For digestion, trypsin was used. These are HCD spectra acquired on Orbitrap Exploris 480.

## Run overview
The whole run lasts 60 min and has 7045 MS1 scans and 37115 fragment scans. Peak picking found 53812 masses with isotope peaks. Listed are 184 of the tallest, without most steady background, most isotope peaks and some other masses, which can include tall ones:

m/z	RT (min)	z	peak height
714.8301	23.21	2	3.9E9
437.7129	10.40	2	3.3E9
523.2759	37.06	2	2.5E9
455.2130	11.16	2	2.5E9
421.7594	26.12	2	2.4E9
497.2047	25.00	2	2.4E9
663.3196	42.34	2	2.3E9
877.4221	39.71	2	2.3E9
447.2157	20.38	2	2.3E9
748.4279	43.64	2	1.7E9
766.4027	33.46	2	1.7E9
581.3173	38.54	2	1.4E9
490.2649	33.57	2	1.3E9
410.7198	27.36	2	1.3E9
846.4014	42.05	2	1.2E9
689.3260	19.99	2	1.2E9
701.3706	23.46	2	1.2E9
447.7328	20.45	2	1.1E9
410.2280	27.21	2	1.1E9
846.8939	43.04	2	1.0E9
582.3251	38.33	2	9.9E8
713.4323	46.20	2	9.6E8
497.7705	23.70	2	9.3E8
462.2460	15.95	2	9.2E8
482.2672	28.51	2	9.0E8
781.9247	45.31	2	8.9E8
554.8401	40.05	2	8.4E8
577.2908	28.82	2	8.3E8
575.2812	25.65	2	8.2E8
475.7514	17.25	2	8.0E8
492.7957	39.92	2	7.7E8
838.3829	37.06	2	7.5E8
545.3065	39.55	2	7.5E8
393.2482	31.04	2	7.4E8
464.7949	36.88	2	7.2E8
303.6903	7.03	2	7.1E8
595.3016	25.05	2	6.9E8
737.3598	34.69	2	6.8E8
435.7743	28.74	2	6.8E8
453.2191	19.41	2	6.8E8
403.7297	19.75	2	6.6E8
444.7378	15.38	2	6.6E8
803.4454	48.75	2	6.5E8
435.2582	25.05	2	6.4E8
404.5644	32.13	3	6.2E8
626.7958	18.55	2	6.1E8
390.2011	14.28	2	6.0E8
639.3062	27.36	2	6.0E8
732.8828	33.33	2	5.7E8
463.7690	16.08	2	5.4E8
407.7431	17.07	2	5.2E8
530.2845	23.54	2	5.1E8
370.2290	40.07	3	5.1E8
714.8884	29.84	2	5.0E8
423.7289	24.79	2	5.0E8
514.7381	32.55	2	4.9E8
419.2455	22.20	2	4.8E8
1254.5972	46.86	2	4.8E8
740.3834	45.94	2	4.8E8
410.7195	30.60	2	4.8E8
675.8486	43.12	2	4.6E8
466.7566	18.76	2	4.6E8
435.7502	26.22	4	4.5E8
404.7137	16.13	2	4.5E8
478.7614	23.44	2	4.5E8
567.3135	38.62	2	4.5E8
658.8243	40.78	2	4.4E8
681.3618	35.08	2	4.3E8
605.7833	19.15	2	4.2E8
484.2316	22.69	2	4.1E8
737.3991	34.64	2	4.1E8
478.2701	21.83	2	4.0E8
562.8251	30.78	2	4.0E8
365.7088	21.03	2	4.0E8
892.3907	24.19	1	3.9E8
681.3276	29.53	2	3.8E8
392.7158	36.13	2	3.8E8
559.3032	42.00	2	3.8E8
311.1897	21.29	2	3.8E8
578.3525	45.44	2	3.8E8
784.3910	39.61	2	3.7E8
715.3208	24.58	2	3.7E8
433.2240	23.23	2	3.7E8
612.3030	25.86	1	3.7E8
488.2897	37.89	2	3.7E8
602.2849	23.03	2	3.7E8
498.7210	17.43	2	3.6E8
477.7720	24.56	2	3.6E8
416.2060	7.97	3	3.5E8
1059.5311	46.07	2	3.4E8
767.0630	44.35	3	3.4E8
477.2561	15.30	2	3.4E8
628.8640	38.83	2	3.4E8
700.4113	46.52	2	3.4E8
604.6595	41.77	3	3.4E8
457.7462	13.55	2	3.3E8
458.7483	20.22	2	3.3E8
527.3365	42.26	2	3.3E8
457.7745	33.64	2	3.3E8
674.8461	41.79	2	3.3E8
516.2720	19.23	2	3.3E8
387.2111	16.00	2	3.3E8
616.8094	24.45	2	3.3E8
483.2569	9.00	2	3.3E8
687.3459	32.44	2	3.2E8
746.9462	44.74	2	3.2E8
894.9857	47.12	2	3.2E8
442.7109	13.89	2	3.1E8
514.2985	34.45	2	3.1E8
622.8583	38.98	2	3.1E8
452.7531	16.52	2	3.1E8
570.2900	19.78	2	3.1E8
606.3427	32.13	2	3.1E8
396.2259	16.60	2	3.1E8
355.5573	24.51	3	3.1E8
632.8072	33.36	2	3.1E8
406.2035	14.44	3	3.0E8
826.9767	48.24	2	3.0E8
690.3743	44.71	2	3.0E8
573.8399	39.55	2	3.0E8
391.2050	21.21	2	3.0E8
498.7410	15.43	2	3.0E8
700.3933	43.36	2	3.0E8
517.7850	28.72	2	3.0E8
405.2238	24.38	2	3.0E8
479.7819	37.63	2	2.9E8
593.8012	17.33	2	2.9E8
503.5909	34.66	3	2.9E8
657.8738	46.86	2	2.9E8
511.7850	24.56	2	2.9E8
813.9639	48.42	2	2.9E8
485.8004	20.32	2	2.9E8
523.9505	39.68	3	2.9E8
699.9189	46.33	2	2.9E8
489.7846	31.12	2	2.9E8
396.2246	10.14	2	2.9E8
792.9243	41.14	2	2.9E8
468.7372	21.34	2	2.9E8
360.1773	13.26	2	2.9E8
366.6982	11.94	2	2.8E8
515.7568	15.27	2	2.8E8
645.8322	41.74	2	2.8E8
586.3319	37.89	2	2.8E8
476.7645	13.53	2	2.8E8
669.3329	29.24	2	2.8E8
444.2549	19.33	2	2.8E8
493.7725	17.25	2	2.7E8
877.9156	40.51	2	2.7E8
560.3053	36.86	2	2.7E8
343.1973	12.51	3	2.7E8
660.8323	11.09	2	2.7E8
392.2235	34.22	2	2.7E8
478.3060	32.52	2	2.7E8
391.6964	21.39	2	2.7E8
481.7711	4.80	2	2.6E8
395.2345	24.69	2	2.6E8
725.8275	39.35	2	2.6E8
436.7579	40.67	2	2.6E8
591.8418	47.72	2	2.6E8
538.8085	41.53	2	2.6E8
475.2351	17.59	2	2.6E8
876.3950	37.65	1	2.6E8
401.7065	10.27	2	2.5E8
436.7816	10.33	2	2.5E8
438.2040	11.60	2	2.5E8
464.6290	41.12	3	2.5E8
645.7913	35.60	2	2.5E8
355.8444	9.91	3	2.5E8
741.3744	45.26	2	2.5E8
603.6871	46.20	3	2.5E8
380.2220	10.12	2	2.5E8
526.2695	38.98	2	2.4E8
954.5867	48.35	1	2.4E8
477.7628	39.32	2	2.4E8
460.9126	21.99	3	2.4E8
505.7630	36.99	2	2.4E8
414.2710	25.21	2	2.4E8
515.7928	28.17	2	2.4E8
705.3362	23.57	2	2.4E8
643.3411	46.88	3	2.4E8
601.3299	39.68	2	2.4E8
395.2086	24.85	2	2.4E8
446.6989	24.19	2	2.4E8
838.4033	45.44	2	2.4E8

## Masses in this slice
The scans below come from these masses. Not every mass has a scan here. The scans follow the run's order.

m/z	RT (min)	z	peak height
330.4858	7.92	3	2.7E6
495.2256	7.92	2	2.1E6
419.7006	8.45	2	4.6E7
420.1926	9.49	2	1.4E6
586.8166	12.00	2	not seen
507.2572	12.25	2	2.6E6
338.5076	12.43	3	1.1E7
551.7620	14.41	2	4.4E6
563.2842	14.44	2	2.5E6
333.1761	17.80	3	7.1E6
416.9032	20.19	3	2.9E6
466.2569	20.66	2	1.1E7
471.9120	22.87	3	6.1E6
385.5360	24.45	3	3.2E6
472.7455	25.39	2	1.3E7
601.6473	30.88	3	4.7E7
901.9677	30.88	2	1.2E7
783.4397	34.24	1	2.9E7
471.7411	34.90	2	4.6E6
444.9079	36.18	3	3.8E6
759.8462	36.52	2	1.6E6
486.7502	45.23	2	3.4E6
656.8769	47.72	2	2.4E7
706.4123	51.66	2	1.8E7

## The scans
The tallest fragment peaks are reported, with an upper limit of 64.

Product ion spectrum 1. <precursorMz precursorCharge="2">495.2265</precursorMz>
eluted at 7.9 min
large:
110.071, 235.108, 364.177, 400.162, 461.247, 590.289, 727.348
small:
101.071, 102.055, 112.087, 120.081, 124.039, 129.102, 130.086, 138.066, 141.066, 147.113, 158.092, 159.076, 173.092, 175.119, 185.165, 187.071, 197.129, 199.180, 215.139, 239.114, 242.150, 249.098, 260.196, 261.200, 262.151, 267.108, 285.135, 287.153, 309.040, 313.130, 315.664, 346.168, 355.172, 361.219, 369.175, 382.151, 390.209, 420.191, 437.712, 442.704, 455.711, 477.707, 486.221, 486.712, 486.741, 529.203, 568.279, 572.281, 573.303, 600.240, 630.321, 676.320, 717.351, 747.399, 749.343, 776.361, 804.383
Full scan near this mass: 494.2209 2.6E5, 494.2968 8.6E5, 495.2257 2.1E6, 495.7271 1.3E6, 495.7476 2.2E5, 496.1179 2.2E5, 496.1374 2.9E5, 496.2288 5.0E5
Peptide call: DFHEASQR (confident, 99%)
Ions assigned:
m/z 175.119: y1 +R
m/z 390.209: y3 +SQ
m/z 461.247: y4 +A
m/z 590.289: y5 +E
m/z 727.348: y6 +H
m/z 364.177: y6^2
m/z 437.712: y7^2 +F
m/z 400.162: b3 +DFH
m/z 529.203: b4 +E
m/z 600.240: b5 +A
m/z 158.092: y1-NH3
m/z 572.281: y5-H2O
m/z 355.172: y6-H2O^2
m/z 382.151: b3-H2O
m/z 235.108: a2
m/z 486.221: parent-H2O^2
m/z 486.712: parent-NH3^2
m/z 141.066: int AS-H2O
m/z 159.076: int AS
m/z 239.114: int HE-CO
m/z 249.098: int HE-H2O
m/z 267.108: int HE
m/z 285.135: int FH
m/z 101.071: imm Q
m/z 102.055: imm E
m/z 110.071: imm H
m/z 112.087: imm R-NH3
m/z 120.081: imm F

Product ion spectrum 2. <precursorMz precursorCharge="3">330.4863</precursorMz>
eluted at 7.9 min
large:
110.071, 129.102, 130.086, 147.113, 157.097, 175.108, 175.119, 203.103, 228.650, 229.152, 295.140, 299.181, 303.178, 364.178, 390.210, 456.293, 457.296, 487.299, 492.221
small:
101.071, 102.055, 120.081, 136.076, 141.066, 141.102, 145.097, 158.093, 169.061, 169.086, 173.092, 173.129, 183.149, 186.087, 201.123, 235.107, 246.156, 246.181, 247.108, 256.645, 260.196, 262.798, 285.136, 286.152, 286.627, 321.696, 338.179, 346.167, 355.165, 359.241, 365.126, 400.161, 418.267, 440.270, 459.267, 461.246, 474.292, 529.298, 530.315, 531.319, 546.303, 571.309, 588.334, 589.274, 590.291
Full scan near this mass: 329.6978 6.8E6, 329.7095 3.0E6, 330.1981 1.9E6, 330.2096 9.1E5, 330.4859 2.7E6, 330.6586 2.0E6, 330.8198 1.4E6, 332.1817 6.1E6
Same neutral mass as scan 1, at another charge and at about the same time. Recurring here: scan 1's b3, y1, y3, y4, y5 and y6^2.
Peptide call: DFHEASQR (confident, 99%)
Ions assigned:
m/z 175.119: y1 +R
m/z 303.178: y2 +Q
m/z 390.210: y3 +S
m/z 461.246: y4 +A
m/z 590.291: y5 +E
m/z 364.178: y6^2 +H
m/z 400.161: b3 +DFH
m/z 158.093: y1-NH3
m/z 286.152: y2-NH3
m/z 235.107: a2
m/z 101.071: imm Q
m/z 102.055: imm E
m/z 110.071: imm H
m/z 120.081: imm F

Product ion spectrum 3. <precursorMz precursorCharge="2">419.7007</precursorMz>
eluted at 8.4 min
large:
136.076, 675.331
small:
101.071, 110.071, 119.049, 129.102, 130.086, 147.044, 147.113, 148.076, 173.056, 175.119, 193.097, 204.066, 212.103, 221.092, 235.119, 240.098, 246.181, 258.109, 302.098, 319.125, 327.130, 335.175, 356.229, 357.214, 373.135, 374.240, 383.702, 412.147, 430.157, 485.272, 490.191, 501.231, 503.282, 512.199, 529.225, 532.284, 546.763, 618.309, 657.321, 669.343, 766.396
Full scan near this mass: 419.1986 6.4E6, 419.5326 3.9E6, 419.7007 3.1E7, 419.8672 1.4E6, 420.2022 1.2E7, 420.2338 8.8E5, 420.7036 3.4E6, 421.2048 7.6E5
Peptide call: YGDEQVK (confident, 99%)
Ions assigned:
m/z 147.113: y1 +K
m/z 246.181: y2 +V
m/z 374.240: y3 +Q
m/z 503.282: y4 +E
m/z 618.309: y5 +D
m/z 675.331: y6 +G
m/z 221.092: b2 +YG
m/z 129.102: y1-H2O
m/z 130.086: y1-NH3
m/z 356.229: y3-H2O
m/z 357.214: y3-NH3
m/z 485.272: y4-H2O
m/z 657.321: y6-H2O
m/z 193.097: a2
m/z 173.056: int GD
m/z 240.098: int EQ-H2O
m/z 258.109: int EQ
m/z 302.098: int GDE
m/z 373.135: int DEQ
m/z 430.157: int GDEQ
m/z 101.071: imm Q
m/z 136.076: imm Y

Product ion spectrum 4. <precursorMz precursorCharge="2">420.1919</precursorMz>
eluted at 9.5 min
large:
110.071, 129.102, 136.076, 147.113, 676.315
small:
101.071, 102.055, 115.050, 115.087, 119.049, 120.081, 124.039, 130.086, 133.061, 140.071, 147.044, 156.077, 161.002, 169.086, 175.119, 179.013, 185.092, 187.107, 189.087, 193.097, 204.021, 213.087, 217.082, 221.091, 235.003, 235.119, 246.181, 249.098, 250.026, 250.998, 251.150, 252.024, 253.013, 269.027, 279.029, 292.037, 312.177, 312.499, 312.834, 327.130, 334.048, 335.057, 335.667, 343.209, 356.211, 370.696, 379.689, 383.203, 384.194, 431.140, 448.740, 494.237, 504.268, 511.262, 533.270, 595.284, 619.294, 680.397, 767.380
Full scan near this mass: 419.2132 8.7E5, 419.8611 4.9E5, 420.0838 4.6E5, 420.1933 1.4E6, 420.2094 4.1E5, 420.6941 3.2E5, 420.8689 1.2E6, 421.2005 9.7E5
Compared with scan 3, the neutral mass is about 0.98 Da heavier. Recurring here: that scan's b2, y1 and y2. Shifted by that mass: that scan's y4 to 504.268, y5 to 619.294, y6 to 676.315.
Peptide call: YGDEQ(+0.98)VK (confident, 98%)
Ions assigned:
m/z 147.113: y1 +K
m/z 246.181: y2 +V
m/z 504.268: y4 +EQ(+0.98)
m/z 619.294: y5 +D
m/z 676.315: y6 +G
m/z 221.091: b2 +YG
m/z 129.102: y1-H2O
m/z 130.086: y1-NH3
m/z 193.097: a2
m/z 431.140: int GDEQ(+0.98)
m/z 102.055: imm E
m/z 136.076: imm Y

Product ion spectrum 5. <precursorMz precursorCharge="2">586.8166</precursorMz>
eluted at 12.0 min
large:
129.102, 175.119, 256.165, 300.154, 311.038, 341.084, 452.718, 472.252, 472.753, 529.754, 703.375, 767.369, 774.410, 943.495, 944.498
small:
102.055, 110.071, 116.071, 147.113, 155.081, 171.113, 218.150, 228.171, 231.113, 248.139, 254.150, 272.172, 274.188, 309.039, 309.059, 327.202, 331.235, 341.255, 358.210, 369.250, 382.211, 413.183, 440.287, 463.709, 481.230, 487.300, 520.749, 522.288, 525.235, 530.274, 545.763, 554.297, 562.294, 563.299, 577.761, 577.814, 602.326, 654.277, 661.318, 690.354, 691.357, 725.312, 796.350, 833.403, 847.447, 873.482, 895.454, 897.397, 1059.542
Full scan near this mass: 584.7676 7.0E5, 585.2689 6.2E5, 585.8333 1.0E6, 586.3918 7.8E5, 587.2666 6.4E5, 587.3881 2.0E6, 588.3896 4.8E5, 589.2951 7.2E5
Peptide call: LGEVATDSKPR (confident, 99%)
Ions assigned:
m/z 175.119: y1 +R
m/z 272.172: y2 +P
m/z 487.300: y4 +SK
m/z 602.326: y5 +D
m/z 703.375: y6 +T
m/z 774.410: y7 +A
m/z 873.482: y8 +V
m/z 1059.542: y10 +GE
m/z 530.274: y10^2
m/z 171.113: b2 +LG
m/z 300.154: b3 +E
m/z 577.814: parent-H2O^2
m/z 102.055: imm E

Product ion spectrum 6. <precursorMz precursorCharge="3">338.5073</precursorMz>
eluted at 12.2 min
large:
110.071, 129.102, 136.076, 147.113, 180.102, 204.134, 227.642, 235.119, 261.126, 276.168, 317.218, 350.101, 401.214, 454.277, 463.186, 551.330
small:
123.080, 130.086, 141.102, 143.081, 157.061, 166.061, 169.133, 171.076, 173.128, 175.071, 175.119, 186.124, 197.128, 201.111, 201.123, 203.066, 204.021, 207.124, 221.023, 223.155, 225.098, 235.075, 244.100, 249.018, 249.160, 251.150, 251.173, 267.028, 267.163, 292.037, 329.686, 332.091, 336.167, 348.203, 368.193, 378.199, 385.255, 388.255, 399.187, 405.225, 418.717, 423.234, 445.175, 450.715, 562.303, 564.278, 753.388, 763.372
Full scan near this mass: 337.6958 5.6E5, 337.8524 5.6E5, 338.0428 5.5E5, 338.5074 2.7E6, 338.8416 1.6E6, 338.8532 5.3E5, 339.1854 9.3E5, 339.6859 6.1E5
Peptide call: IM(+15.99)SDPHLGK (confident, 99%)
Ions assigned:
m/z 147.113: y1 +K
m/z 204.134: y2 +G
m/z 317.218: y3 +L
m/z 454.277: y4 +H
m/z 227.642: y4^2
m/z 551.330: y5 +P
m/z 276.168: y5^2
m/z 753.388: y7 +SD
m/z 450.715: y8^2 +M(+15.99)
m/z 261.126: b2 +IM(+15.99)
m/z 463.186: b4 +SD
m/z 129.102: y1-H2O
m/z 130.086: y1-NH3
m/z 186.124: y2-H2O
m/z 368.193: y7-H2O^2
m/z 418.717: y8-CH4SO^2
m/z 197.128: b2-CH4SO
m/z 399.187: b4-CH4SO
m/z 445.175: b4-H2O
m/z 175.071: int SD-CO
m/z 203.066: int SD
m/z 207.124: int PH-CO
m/z 223.155: int HL-CO
m/z 235.075: int M(+15.99)S
m/z 235.119: int PH
m/z 251.150: int HL
m/z 332.091: int M(+15.99)SD-H2O
m/z 348.203: int PHL
m/z 350.101: int M(+15.99)SD
m/z 405.225: int PHLG
m/z 110.071: imm H

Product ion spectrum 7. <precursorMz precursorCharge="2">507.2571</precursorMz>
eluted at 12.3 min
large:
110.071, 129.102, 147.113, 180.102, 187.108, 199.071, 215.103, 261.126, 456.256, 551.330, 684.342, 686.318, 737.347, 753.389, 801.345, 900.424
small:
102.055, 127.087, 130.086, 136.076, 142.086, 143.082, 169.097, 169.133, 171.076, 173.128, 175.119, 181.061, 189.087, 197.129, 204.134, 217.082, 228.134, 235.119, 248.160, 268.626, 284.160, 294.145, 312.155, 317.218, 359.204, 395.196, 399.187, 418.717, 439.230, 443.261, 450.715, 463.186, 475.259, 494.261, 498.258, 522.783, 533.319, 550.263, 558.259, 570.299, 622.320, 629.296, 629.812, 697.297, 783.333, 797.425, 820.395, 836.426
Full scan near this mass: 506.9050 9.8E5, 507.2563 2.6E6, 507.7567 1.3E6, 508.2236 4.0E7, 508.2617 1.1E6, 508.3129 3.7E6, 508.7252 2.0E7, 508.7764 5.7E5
The same neutral mass as scan 6, in a different charge state and at about the same time. The peaks in common include that scan's b2, b4, y1, y2, y3, y5, y7 and y8^2.
Peptide call: IM(+15.99)SDPHLGK (confident, 99%)
Ions assigned:
m/z 147.113: y1 +K
m/z 204.134: y2 +G
m/z 317.218: y3 +L
m/z 551.330: y5 +PH
m/z 753.389: y7 +SD
m/z 900.424: y8 +M(+15.99)
m/z 450.715: y8^2
m/z 261.126: b2 +IM(+15.99)
m/z 463.186: b4 +SD
m/z 697.297: b6 +PH
m/z 129.102: y1-H2O
m/z 130.086: y1-NH3
m/z 187.108: y2-NH3
m/z 836.426: y8-CH4SO
m/z 418.717: y8-CH4SO^2
m/z 197.129: b2-CH4SO
m/z 284.160: b3-CH4SO
m/z 399.187: b4-CH4SO
m/z 475.259: parent-CH4SO^2
m/z 498.258: parent-H2O^2
m/z 110.071: imm H
Likely interfering peptide: DVDGAYM(+15.99)TK [z=2] - b2 215.103, y2 248.160, y3 395.196, y4 558.259, y5 629.296, y6 686.318, y7 801.345

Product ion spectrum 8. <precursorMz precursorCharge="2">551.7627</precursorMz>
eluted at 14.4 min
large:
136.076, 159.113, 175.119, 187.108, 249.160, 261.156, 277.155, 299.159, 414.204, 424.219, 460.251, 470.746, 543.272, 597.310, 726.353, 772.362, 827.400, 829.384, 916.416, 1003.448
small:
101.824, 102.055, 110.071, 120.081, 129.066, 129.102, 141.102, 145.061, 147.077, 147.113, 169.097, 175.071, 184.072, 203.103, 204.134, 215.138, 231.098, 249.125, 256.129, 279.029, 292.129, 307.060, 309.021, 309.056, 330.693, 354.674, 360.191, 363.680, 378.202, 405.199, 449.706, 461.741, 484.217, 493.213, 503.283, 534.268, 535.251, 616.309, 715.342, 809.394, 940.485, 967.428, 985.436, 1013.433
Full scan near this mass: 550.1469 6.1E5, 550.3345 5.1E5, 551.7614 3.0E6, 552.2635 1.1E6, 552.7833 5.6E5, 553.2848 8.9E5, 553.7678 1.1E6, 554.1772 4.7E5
Peptide call: VSSGGYQYGGK (confident, 99%)
Ions assigned:
m/z 147.113: y1 +K
m/z 204.134: y2 +G
m/z 261.156: y3 +G
m/z 424.219: y4 +Y
m/z 715.342: y6 +YQ
m/z 772.362: y7 +G
m/z 829.384: y8 +G
m/z 916.416: y9 +S
m/z 1003.448: y10 +S
m/z 187.108: b2 +VS
m/z 129.102: y1-H2O
m/z 535.251: y5-NH3
m/z 449.706: y9-H2O^2
m/z 985.436: y10-H2O
m/z 169.097: b2-H2O
m/z 256.129: b3-H2O
m/z 159.113: a2
m/z 145.061: int SG
m/z 147.077: int SS-CO
m/z 175.071: int SS
m/z 292.129: int YQ
m/z 136.076: imm Y
Likely interfering peptide: YLTEHGVER [z=2] - y1 175.119, b2 277.155, b3 378.202, y4 460.251, y5 597.310, y6 726.353, y7 827.400, y8 940.485

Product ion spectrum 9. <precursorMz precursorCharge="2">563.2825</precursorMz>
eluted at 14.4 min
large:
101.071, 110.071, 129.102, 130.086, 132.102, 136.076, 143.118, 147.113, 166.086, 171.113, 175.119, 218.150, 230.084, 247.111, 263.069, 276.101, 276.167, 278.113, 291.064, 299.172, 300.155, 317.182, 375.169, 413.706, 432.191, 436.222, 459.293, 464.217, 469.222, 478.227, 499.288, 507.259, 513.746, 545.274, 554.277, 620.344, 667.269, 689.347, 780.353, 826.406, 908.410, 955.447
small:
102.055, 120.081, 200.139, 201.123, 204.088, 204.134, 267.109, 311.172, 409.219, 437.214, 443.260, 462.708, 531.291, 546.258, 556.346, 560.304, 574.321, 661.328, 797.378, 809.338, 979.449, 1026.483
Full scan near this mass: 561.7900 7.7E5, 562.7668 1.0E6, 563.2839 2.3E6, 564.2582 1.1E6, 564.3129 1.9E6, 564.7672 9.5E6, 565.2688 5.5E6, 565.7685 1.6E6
Peptide call: VAEHDDLQAK (confident, 99%)
Ions assigned:
m/z 147.113: y1 +K
m/z 218.150: y2 +A
m/z 459.293: y4 +LQ
m/z 574.321: y5 +D
m/z 689.347: y6 +D
m/z 826.406: y7 +H
m/z 413.706: y7^2
m/z 955.447: y8 +E
m/z 478.227: y8^2
m/z 1026.483: y9 +A
m/z 513.746: y9^2
m/z 171.113: b2 +VA
m/z 300.155: b3 +E
m/z 437.214: b4 +H
m/z 667.269: b6 +DD
m/z 780.353: b7 +L
m/z 908.410: b8 +Q
m/z 979.449: b9 +A
m/z 129.102: y1-H2O
m/z 130.086: y1-NH3
m/z 200.139: y2-H2O
m/z 201.123: y2-NH3
m/z 469.222: y8-H2O^2
m/z 143.118: a2
m/z 409.219: a4
m/z 554.277: parent-H2O^2
m/z 267.109: int EH
m/z 101.071: imm Q
m/z 102.055: imm E
m/z 110.071: imm H

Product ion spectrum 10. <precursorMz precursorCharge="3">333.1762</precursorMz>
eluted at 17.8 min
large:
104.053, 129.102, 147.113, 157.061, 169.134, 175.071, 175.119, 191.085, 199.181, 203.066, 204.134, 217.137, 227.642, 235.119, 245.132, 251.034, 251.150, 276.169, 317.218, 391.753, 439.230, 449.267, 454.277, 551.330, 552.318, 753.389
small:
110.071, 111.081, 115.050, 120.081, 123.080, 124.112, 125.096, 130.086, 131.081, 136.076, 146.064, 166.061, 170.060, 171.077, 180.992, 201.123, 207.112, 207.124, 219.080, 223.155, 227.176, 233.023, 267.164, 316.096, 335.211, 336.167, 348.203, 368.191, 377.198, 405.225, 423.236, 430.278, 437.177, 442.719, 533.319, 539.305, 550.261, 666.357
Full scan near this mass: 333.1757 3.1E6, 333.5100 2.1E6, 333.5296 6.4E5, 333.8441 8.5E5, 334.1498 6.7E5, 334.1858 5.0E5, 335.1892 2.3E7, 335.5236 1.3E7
Against scan 7, the neutral mass is about 15.99 Da lighter. Recurring here: scan 7's y1, y2, y3, y5 and y7. Shifted by that mass, divided by the ion's charge: scan 7's b2 to 245.132, y8^2 to 442.719.
Peptide call: IMSDPHLGK (confident, 99%)
Ions assigned:
m/z 147.113: y1 +K
m/z 204.134: y2 +G
m/z 317.218: y3 +L
m/z 454.277: y4 +H
m/z 227.642: y4^2
m/z 551.330: y5 +P
m/z 276.169: y5^2
m/z 666.357: y6 +D
m/z 753.389: y7 +S
m/z 377.198: y7^2
m/z 442.719: y8^2 +M
m/z 245.132: b2 +IM
m/z 129.102: y1-H2O
m/z 130.086: y1-NH3
m/z 368.191: y7-H2O^2
m/z 217.137: a2
m/z 175.071: int SD-CO
m/z 191.085: int MS-CO
m/z 203.066: int SD
m/z 207.124: int PH-CO
m/z 219.080: int MS
m/z 223.155: int HL-CO
m/z 235.119: int PH
m/z 251.150: int HL
m/z 348.203: int PHL
m/z 405.225: int PHLG
m/z 437.177: int SDPH
m/z 104.053: imm M
m/z 110.071: imm H

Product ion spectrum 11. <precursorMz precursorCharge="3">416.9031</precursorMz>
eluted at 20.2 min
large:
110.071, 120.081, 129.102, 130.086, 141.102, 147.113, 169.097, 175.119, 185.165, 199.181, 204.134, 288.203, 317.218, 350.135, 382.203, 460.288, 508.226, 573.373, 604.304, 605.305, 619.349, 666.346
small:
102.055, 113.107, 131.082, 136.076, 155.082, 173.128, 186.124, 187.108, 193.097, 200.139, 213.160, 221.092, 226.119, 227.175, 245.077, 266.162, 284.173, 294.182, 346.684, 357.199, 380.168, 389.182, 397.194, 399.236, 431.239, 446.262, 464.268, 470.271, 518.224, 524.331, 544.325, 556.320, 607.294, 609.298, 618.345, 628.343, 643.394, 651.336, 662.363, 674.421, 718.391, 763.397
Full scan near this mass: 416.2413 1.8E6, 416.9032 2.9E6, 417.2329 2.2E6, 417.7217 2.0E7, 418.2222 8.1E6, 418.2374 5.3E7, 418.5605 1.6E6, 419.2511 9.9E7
Peptide call: LREAKDELFK (confident, 99%)
Ions assigned:
m/z 147.113: y1 +K
m/z 294.182: y2 +F
m/z 204.134: y3^2 +L
m/z 651.336: y5 +DE
m/z 399.236: b3 +LRE
m/z 470.271: b4 +A
m/z 357.199: b6^2 +KD
m/z 129.102: y1-H2O
m/z 130.086: y1-NH3
m/z 382.203: b3-NH3
m/z 102.055: imm E
m/z 120.081: imm F

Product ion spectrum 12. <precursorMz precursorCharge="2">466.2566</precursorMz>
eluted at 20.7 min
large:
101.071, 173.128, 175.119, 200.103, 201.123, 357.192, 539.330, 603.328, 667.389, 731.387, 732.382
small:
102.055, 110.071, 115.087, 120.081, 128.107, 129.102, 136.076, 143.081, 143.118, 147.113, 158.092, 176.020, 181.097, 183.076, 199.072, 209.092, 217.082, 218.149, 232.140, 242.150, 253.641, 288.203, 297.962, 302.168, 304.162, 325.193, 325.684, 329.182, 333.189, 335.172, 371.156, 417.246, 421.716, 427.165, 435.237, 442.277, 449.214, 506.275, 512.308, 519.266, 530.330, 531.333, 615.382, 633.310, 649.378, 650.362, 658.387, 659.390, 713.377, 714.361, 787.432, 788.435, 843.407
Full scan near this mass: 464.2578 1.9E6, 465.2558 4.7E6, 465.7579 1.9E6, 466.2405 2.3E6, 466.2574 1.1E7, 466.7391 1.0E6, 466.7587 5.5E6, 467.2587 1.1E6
Peptide call: SIQPAM(+15.99)LR (confident, 99%)
Ions assigned:
m/z 175.119: y1 +R
m/z 288.203: y2 +L
m/z 435.237: y3 +M(+15.99)
m/z 506.275: y4 +A
m/z 253.641: y4^2
m/z 603.328: y5 +P
m/z 302.168: y5^2
m/z 731.387: y6 +Q
m/z 201.123: b2 +SI
m/z 329.182: b3 +Q
m/z 158.092: y1-NH3
m/z 442.277: y4-CH4SO
m/z 539.330: y5-CH4SO
m/z 667.389: y6-CH4SO
m/z 714.361: y6-NH3
m/z 173.128: a2
m/z 242.150: int IQ
m/z 101.071: imm Q

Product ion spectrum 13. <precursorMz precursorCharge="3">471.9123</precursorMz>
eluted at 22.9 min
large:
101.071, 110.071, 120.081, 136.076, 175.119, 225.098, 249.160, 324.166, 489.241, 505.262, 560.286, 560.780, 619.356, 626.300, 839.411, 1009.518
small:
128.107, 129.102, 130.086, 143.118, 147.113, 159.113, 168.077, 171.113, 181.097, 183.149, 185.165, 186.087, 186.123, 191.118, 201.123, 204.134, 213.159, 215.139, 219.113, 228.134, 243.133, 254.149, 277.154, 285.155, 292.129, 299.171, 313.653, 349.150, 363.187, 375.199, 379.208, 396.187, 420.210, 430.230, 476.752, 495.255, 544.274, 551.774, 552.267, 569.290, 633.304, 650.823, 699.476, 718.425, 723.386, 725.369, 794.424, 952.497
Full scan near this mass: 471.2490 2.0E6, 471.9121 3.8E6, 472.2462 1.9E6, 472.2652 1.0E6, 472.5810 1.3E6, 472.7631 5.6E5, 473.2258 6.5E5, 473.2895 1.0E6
Peptide call: LYQGINVHNAER (confident, 99%)
Ions assigned:
m/z 175.119: y1 +R
m/z 375.199: y3 +AE
m/z 489.241: y4 +N
m/z 626.300: y5 +H
m/z 313.653: y5^2
m/z 725.369: y6 +V
m/z 363.187: y6^2
m/z 839.411: y7 +N
m/z 420.210: y7^2
m/z 952.497: y8 +I
m/z 476.752: y8^2
m/z 1009.518: y9 +G
m/z 505.262: y9^2
m/z 569.290: y10^2 +Q
m/z 650.823: y11^2 +Y
m/z 277.154: b2 +LY
m/z 560.286: y10-H2O^2
m/z 560.780: y10-NH3^2
m/z 249.160: a2
m/z 143.118: int GI-CO
m/z 171.113: int GI
m/z 186.087: int QG
m/z 228.134: int IN
m/z 285.155: int GIN
m/z 292.129: int YQ
m/z 299.171: int QGI
m/z 349.150: int YQG
m/z 101.071: imm Q
m/z 110.071: imm H
m/z 136.076: imm Y

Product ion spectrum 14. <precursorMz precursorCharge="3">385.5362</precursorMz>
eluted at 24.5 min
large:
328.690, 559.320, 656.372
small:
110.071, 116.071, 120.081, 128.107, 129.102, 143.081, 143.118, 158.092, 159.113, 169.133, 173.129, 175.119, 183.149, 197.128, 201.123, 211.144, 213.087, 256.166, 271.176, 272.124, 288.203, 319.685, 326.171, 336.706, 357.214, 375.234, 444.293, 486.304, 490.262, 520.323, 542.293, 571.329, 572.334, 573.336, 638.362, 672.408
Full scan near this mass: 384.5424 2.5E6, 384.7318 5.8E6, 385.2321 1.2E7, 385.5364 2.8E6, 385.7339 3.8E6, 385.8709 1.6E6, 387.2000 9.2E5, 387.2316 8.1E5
Peptide call: FKQFNDSLR (probable, 90%)
Ions assigned:
m/z 175.119: y1 +R
m/z 288.203: y2 +L
m/z 375.234: y3 +S
m/z 490.262: y4 +D
m/z 158.092: y1-NH3
m/z 271.176: y2-NH3
m/z 120.081: imm F

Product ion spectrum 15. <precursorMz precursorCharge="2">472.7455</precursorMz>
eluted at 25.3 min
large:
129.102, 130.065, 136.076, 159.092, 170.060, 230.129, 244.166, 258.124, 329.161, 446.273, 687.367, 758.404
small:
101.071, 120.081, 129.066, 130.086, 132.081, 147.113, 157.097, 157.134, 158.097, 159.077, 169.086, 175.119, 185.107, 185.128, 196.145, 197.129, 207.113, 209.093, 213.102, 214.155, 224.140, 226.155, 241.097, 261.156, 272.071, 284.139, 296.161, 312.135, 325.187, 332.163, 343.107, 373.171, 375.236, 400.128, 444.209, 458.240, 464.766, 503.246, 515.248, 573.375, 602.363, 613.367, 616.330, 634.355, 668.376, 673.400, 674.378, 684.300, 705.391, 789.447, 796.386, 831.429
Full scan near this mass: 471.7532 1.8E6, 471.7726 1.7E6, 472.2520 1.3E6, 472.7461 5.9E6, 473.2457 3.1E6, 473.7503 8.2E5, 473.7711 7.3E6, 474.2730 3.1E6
Peptide call: WAALSGDPK (confident, 99%)
Ions assigned:
m/z 147.113: y1 +K
m/z 244.166: y2 +P
m/z 503.246: y5 +SGD
m/z 616.330: y6 +L
m/z 687.367: y7 +A
m/z 758.404: y8 +A
m/z 258.124: b2 +WA
m/z 329.161: b3 +A
m/z 129.102: y1-H2O
m/z 130.086: y1-NH3
m/z 226.155: y2-H2O
m/z 230.129: a2
m/z 157.134: int AL-CO
m/z 185.128: int AL
m/z 373.171: int LSGD
m/z 159.092: imm W

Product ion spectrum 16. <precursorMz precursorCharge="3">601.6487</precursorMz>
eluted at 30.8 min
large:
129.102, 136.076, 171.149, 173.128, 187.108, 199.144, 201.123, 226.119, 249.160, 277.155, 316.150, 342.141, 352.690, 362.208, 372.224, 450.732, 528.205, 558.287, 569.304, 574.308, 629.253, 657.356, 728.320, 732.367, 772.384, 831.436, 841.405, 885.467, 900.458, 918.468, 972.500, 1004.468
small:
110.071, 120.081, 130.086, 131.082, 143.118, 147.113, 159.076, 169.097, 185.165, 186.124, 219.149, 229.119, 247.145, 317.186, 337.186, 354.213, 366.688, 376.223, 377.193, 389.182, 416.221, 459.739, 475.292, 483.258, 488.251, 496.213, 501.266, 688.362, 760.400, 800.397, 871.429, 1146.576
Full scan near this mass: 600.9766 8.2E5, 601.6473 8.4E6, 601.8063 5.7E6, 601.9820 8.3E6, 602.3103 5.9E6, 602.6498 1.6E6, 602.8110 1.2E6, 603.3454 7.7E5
Peptide call: ASGKPAGYVSIDVGEPQK (confident, 99%)
Ions assigned:
m/z 147.113: y1 +K
m/z 372.224: y3 +PQ
m/z 501.266: y4 +E
m/z 558.287: y5 +G
m/z 657.356: y6 +V
m/z 772.384: y7 +D
m/z 885.467: y8 +I
m/z 972.500: y9 +S
m/z 159.076: b2 +AS
m/z 569.304: b7
m/z 732.367: b8 +Y
m/z 366.688: b8^2
m/z 831.436: b9 +V
m/z 416.221: b9^2
m/z 918.468: b10 +S
m/z 459.739: b10^2
m/z 1146.576: b12 +ID
m/z 129.102: y1-H2O
m/z 130.086: y1-NH3
m/z 354.213: y3-H2O
m/z 483.258: y4-H2O
m/z 900.458: b10-H2O
m/z 450.732: b10-H2O^2
m/z 131.082: a2
m/z 169.097: int PA
m/z 173.128: int SI-CO
m/z 186.124: int GK
m/z 187.108: int VS
m/z 201.123: int SI
m/z 226.119: int PQ
m/z 229.119: int ID
m/z 316.150: int SID
m/z 389.182: int PAGY
m/z 488.251: int PAGYV
m/z 136.076: imm Y

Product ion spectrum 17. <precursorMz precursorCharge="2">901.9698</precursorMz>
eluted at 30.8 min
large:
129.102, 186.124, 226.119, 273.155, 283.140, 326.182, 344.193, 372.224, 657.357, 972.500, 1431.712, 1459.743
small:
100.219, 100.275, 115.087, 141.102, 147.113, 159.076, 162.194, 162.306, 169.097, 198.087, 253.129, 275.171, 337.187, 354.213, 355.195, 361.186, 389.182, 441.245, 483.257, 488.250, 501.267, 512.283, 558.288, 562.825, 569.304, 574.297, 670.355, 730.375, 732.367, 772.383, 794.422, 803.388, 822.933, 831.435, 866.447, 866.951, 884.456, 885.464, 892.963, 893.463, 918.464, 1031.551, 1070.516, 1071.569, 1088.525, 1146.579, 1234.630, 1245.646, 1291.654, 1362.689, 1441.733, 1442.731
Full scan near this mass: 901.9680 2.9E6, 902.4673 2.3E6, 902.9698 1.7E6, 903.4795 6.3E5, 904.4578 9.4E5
Same neutral mass as scan 16, in a different charge state and at about the same time. Recurring here: scan 16's y1, y3, y4, y5, y6, y7, y8 and y9.
Peptide call: ASGKPAGYVSIDVGEPQK (confident, 99%)
Ions assigned:
m/z 147.113: y1 +K
m/z 275.171: y2 +Q
m/z 372.224: y3 +P
m/z 501.267: y4 +E
m/z 558.288: y5 +G
m/z 657.357: y6 +V
m/z 772.383: y7 +D
m/z 885.464: y8 +I
m/z 972.500: y9 +S
m/z 1071.569: y10 +V
m/z 1234.630: y11 +Y
m/z 1291.654: y12 +G
m/z 1362.689: y13 +A
m/z 1459.743: y14 +P
m/z 730.375: y14^2
m/z 794.422: y15^2 +K
m/z 822.933: y16^2 +G
m/z 866.447: y17^2 +S
m/z 159.076: b2 +AS
m/z 344.193: b4 +GK
m/z 441.245: b5 +P
m/z 512.283: b6 +A
m/z 569.304: b7 +G
m/z 732.367: b8 +Y
m/z 831.435: b9 +V
m/z 918.464: b10 +S
m/z 1031.551: b11 +I
m/z 1146.579: b12 +D
m/z 1245.646: b13 +V
m/z 1431.712: b15 +GE
m/z 129.102: y1-H2O
m/z 354.213: y3-H2O
m/z 355.195: y3-NH3
m/z 483.257: y4-H2O
m/z 1441.733: y14-H2O
m/z 198.087: b3-H2O
m/z 326.182: b4-H2O
m/z 892.963: parent-H2O^2
m/z 893.463: parent-NH3^2
m/z 141.102: int PA-CO
m/z 169.097: int PA
m/z 186.124: int GK
m/z 226.119: int PQ
m/z 273.155: int SGK
m/z 389.182: int PAGY
m/z 488.250: int PAGYV
m/z 866.951: y17^2+i
m/z 1442.731: y14-H2O+i

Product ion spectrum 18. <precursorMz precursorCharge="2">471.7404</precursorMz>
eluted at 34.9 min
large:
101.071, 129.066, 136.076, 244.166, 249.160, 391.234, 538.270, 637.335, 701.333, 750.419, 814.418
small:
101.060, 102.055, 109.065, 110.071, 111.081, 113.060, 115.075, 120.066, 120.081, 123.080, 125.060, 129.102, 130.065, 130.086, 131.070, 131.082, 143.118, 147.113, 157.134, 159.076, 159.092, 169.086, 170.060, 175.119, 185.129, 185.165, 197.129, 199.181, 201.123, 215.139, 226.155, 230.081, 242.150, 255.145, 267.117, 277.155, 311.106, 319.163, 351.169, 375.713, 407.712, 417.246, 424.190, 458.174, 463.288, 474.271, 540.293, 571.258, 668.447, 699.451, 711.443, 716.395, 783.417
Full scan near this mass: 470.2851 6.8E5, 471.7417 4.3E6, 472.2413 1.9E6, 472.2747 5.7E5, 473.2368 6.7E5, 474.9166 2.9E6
Peptide call: GALYM(+15.99)FPK (confident, 99%)
Ions assigned:
m/z 147.113: y1 +K
m/z 244.166: y2 +P
m/z 391.234: y3 +F
m/z 538.270: y4 +M(+15.99)
m/z 701.333: y5 +Y
m/z 351.169: y5^2
m/z 814.418: y6 +L
m/z 407.712: y6^2
m/z 129.066: b2 +GA
m/z 242.150: b3 +L
m/z 129.102: y1-H2O
m/z 130.086: y1-NH3
m/z 226.155: y2-H2O
m/z 474.271: y4-CH4SO
m/z 637.335: y5-CH4SO
m/z 750.419: y6-CH4SO
m/z 375.713: y6-CH4SO^2
m/z 101.071: a2
m/z 157.134: int AL-CO
m/z 185.129: int AL
m/z 249.160: int LY-CO
m/z 277.155: int LY
m/z 311.106: int YM(+15.99)
m/z 424.190: int LYM(+15.99)
m/z 458.174: int YM(+15.99)F
m/z 571.258: int LYM(+15.99)F
m/z 120.081: imm F
m/z 136.076: imm Y

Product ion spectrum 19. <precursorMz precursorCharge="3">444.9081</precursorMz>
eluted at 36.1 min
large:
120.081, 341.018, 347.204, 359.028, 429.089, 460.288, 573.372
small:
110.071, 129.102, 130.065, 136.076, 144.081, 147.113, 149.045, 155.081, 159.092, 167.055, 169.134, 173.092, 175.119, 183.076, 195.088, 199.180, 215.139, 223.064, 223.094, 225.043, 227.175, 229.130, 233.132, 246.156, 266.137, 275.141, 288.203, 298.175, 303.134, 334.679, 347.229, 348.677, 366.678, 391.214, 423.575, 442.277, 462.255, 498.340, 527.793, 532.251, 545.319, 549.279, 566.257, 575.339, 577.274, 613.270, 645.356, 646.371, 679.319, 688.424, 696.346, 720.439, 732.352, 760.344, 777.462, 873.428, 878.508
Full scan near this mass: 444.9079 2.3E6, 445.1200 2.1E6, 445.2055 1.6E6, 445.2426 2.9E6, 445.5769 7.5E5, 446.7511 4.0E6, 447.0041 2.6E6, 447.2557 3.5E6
Peptide call: M(+15.99)IGHTGFLLTAR (confident, 99%)
Ions assigned:
m/z 175.119: y1 +R
m/z 246.156: y2 +A
m/z 347.204: y3 +T
m/z 460.288: y4 +L
m/z 573.372: y5 +L
m/z 720.439: y6 +F
m/z 777.462: y7 +G
m/z 878.508: y8 +T
m/z 613.270: b6
m/z 760.344: b7 +F
m/z 873.428: b8 +L
m/z 229.130: y2-NH3
m/z 442.277: y4-H2O
m/z 527.793: y10-H2O^2
m/z 549.279: b6-CH4SO
m/z 696.346: b7-CH4SO
m/z 233.132: a2
m/z 732.352: a7
m/z 423.575: parent-CH4SO^3
m/z 110.071: imm H
m/z 120.081: imm F

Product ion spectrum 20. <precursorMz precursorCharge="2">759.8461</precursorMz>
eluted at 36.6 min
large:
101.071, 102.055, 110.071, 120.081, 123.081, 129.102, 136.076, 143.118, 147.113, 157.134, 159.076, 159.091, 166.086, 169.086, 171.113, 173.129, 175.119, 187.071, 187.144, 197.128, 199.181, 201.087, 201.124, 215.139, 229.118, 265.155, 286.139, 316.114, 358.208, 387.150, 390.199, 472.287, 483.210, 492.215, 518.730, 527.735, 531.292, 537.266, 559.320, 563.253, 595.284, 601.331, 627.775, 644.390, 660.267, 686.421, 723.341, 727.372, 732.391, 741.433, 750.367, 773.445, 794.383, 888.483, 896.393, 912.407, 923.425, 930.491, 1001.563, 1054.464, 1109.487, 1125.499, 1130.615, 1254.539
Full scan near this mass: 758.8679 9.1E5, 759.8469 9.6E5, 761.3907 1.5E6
Peptide call: no peptide assigned

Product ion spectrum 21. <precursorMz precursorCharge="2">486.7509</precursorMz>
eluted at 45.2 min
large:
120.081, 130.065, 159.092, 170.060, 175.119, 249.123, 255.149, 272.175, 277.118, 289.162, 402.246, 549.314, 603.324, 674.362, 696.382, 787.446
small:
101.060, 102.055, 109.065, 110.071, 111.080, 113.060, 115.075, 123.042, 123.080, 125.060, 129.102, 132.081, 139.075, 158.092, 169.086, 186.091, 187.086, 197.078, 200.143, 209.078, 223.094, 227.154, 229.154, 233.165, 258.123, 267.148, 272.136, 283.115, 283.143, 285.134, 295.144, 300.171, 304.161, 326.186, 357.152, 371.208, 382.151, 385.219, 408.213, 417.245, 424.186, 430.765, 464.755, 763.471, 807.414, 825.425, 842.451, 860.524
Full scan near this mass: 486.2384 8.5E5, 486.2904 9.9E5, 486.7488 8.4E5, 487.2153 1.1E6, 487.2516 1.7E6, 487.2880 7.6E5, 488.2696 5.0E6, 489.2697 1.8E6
Peptide call: FEFFIGGR (confident, 99%)
Ions assigned:
m/z 175.119: y1 +R
m/z 289.162: y3 +GG
m/z 402.246: y4 +I
m/z 549.314: y5 +F
m/z 696.382: y6 +F
m/z 825.425: y7 +E
m/z 277.118: b2 +FE
m/z 424.186: b3 +F
m/z 158.092: y1-NH3
m/z 272.136: y3-NH3
m/z 385.219: y4-NH3
m/z 807.414: y7-H2O
m/z 249.123: a2
m/z 267.148: int FF-CO
m/z 295.144: int FF
m/z 102.055: imm E
m/z 120.081: imm F

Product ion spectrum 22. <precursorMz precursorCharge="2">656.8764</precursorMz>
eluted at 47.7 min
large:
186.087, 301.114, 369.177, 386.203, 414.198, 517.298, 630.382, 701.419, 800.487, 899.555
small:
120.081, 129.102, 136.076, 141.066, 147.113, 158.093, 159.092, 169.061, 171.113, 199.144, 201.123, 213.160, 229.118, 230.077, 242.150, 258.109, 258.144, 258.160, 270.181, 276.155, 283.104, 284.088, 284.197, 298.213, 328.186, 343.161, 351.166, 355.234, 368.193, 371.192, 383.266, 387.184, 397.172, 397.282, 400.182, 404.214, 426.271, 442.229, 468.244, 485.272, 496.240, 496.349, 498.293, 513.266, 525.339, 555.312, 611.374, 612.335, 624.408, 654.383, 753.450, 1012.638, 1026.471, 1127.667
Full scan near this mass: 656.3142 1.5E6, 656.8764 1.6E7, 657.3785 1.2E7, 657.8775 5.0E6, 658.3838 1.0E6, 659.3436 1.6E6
Peptide call: ANDIVVALLQEK (confident, 99%)
Ions assigned:
m/z 147.113: y1 +K
m/z 276.155: y2 +E
m/z 404.214: y3 +Q
m/z 517.298: y4 +L
m/z 630.382: y5 +L
m/z 701.419: y6 +A
m/z 800.487: y7 +V
m/z 899.555: y8 +V
m/z 1012.638: y9 +I
m/z 1127.667: y10 +D
m/z 186.087: b2 +AN
m/z 301.114: b3 +D
m/z 414.198: b4 +I
m/z 513.266: b5 +V
m/z 612.335: b6 +V
m/z 129.102: y1-H2O
m/z 258.144: y2-H2O
m/z 386.203: y3-H2O
m/z 387.184: y3-NH3
m/z 169.061: b2-NH3
m/z 283.104: b3-H2O
m/z 284.088: b3-NH3
m/z 397.172: b4-NH3
m/z 496.240: b5-NH3
m/z 158.093: a2
m/z 485.272: a5
m/z 171.113: int VA
m/z 199.144: int VV
m/z 201.123: int DI-CO
m/z 213.160: int IV
m/z 229.118: int DI
m/z 230.077: int ND
m/z 242.150: int LQ
m/z 258.109: int QE
m/z 270.181: int VVA
m/z 284.197: int VAL
m/z 298.213: int ALL
m/z 328.186: int DIV
m/z 343.161: int NDI
m/z 355.234: int LLQ
m/z 371.192: int LQE
m/z 383.266: int IVVA
m/z 397.282: int VALL
m/z 426.271: int ALLQ
m/z 442.229: int NDIV

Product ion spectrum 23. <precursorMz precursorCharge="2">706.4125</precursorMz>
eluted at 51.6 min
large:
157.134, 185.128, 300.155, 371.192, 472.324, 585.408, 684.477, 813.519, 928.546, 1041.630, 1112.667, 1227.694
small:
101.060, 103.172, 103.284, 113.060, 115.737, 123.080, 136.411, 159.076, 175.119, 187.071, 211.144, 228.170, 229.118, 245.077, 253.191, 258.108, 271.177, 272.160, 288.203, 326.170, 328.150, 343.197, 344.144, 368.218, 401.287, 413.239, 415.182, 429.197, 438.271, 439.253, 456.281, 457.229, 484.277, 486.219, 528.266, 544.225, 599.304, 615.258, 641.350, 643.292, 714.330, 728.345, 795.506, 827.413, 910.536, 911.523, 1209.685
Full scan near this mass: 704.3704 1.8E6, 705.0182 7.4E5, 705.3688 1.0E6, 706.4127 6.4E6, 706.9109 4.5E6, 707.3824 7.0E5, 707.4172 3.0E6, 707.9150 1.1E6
Peptide call: ALDAIDEVIALIR (confident, 99%)
Ions assigned:
m/z 175.119: y1 +R
m/z 288.203: y2 +I
m/z 401.287: y3 +L
m/z 472.324: y4 +A
m/z 585.408: y5 +I
m/z 684.477: y6 +V
m/z 813.519: y7 +E
m/z 928.546: y8 +D
m/z 1041.630: y9 +I
m/z 1112.667: y10 +A
m/z 1227.694: y11 +D
m/z 185.128: b2 +AL
m/z 300.155: b3 +D
m/z 371.192: b4 +A
m/z 484.277: b5 +I
m/z 599.304: b6 +D
m/z 728.345: b7 +E
m/z 827.413: b8 +V
m/z 271.177: y2-NH3
m/z 795.506: y7-H2O
m/z 910.536: y8-H2O
m/z 911.523: y8-NH3
m/z 1209.685: y11-H2O
m/z 157.134: a2
m/z 272.160: a3
m/z 343.197: a4
m/z 456.281: a5
m/z 159.076: int DA-CO
m/z 187.071: int DA
m/z 229.118: int LD
m/z 245.077: int DE
m/z 344.144: int DEV
m/z 413.239: int LDAI
m/z 415.182: int DAID
m/z 429.197: int AIDE
m/z 457.229: int IDEV

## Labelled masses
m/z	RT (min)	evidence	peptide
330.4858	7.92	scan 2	DFHEASQR
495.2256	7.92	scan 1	DFHEASQR
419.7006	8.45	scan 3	YGDEQVK
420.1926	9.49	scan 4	YGDEQ(+0.98)VK
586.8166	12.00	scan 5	LGEVATDSKPR
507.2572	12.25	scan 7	IM(+15.99)SDPHLGK
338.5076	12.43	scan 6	IM(+15.99)SDPHLGK
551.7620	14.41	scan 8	VSSGGYQYGGK
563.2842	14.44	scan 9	VAEHDDLQAK
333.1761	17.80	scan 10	IMSDPHLGK
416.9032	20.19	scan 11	LREAKDELFK
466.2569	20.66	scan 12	SIQPAM(+15.99)LR
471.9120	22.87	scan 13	LYQGINVHNAER
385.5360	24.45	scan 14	FKQFNDSLR
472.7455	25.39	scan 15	WAALSGDPK
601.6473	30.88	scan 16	ASGKPAGYVSIDVGEPQK
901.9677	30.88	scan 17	ASGKPAGYVSIDVGEPQK
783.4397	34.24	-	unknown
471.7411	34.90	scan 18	GALYM(+15.99)FPK
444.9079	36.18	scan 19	M(+15.99)IGHTGFLLTAR
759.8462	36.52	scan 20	unknown
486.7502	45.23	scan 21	FEFFIGGR
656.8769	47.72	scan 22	ANDIVVALLQEK
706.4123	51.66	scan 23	ALDAIDEVIALIR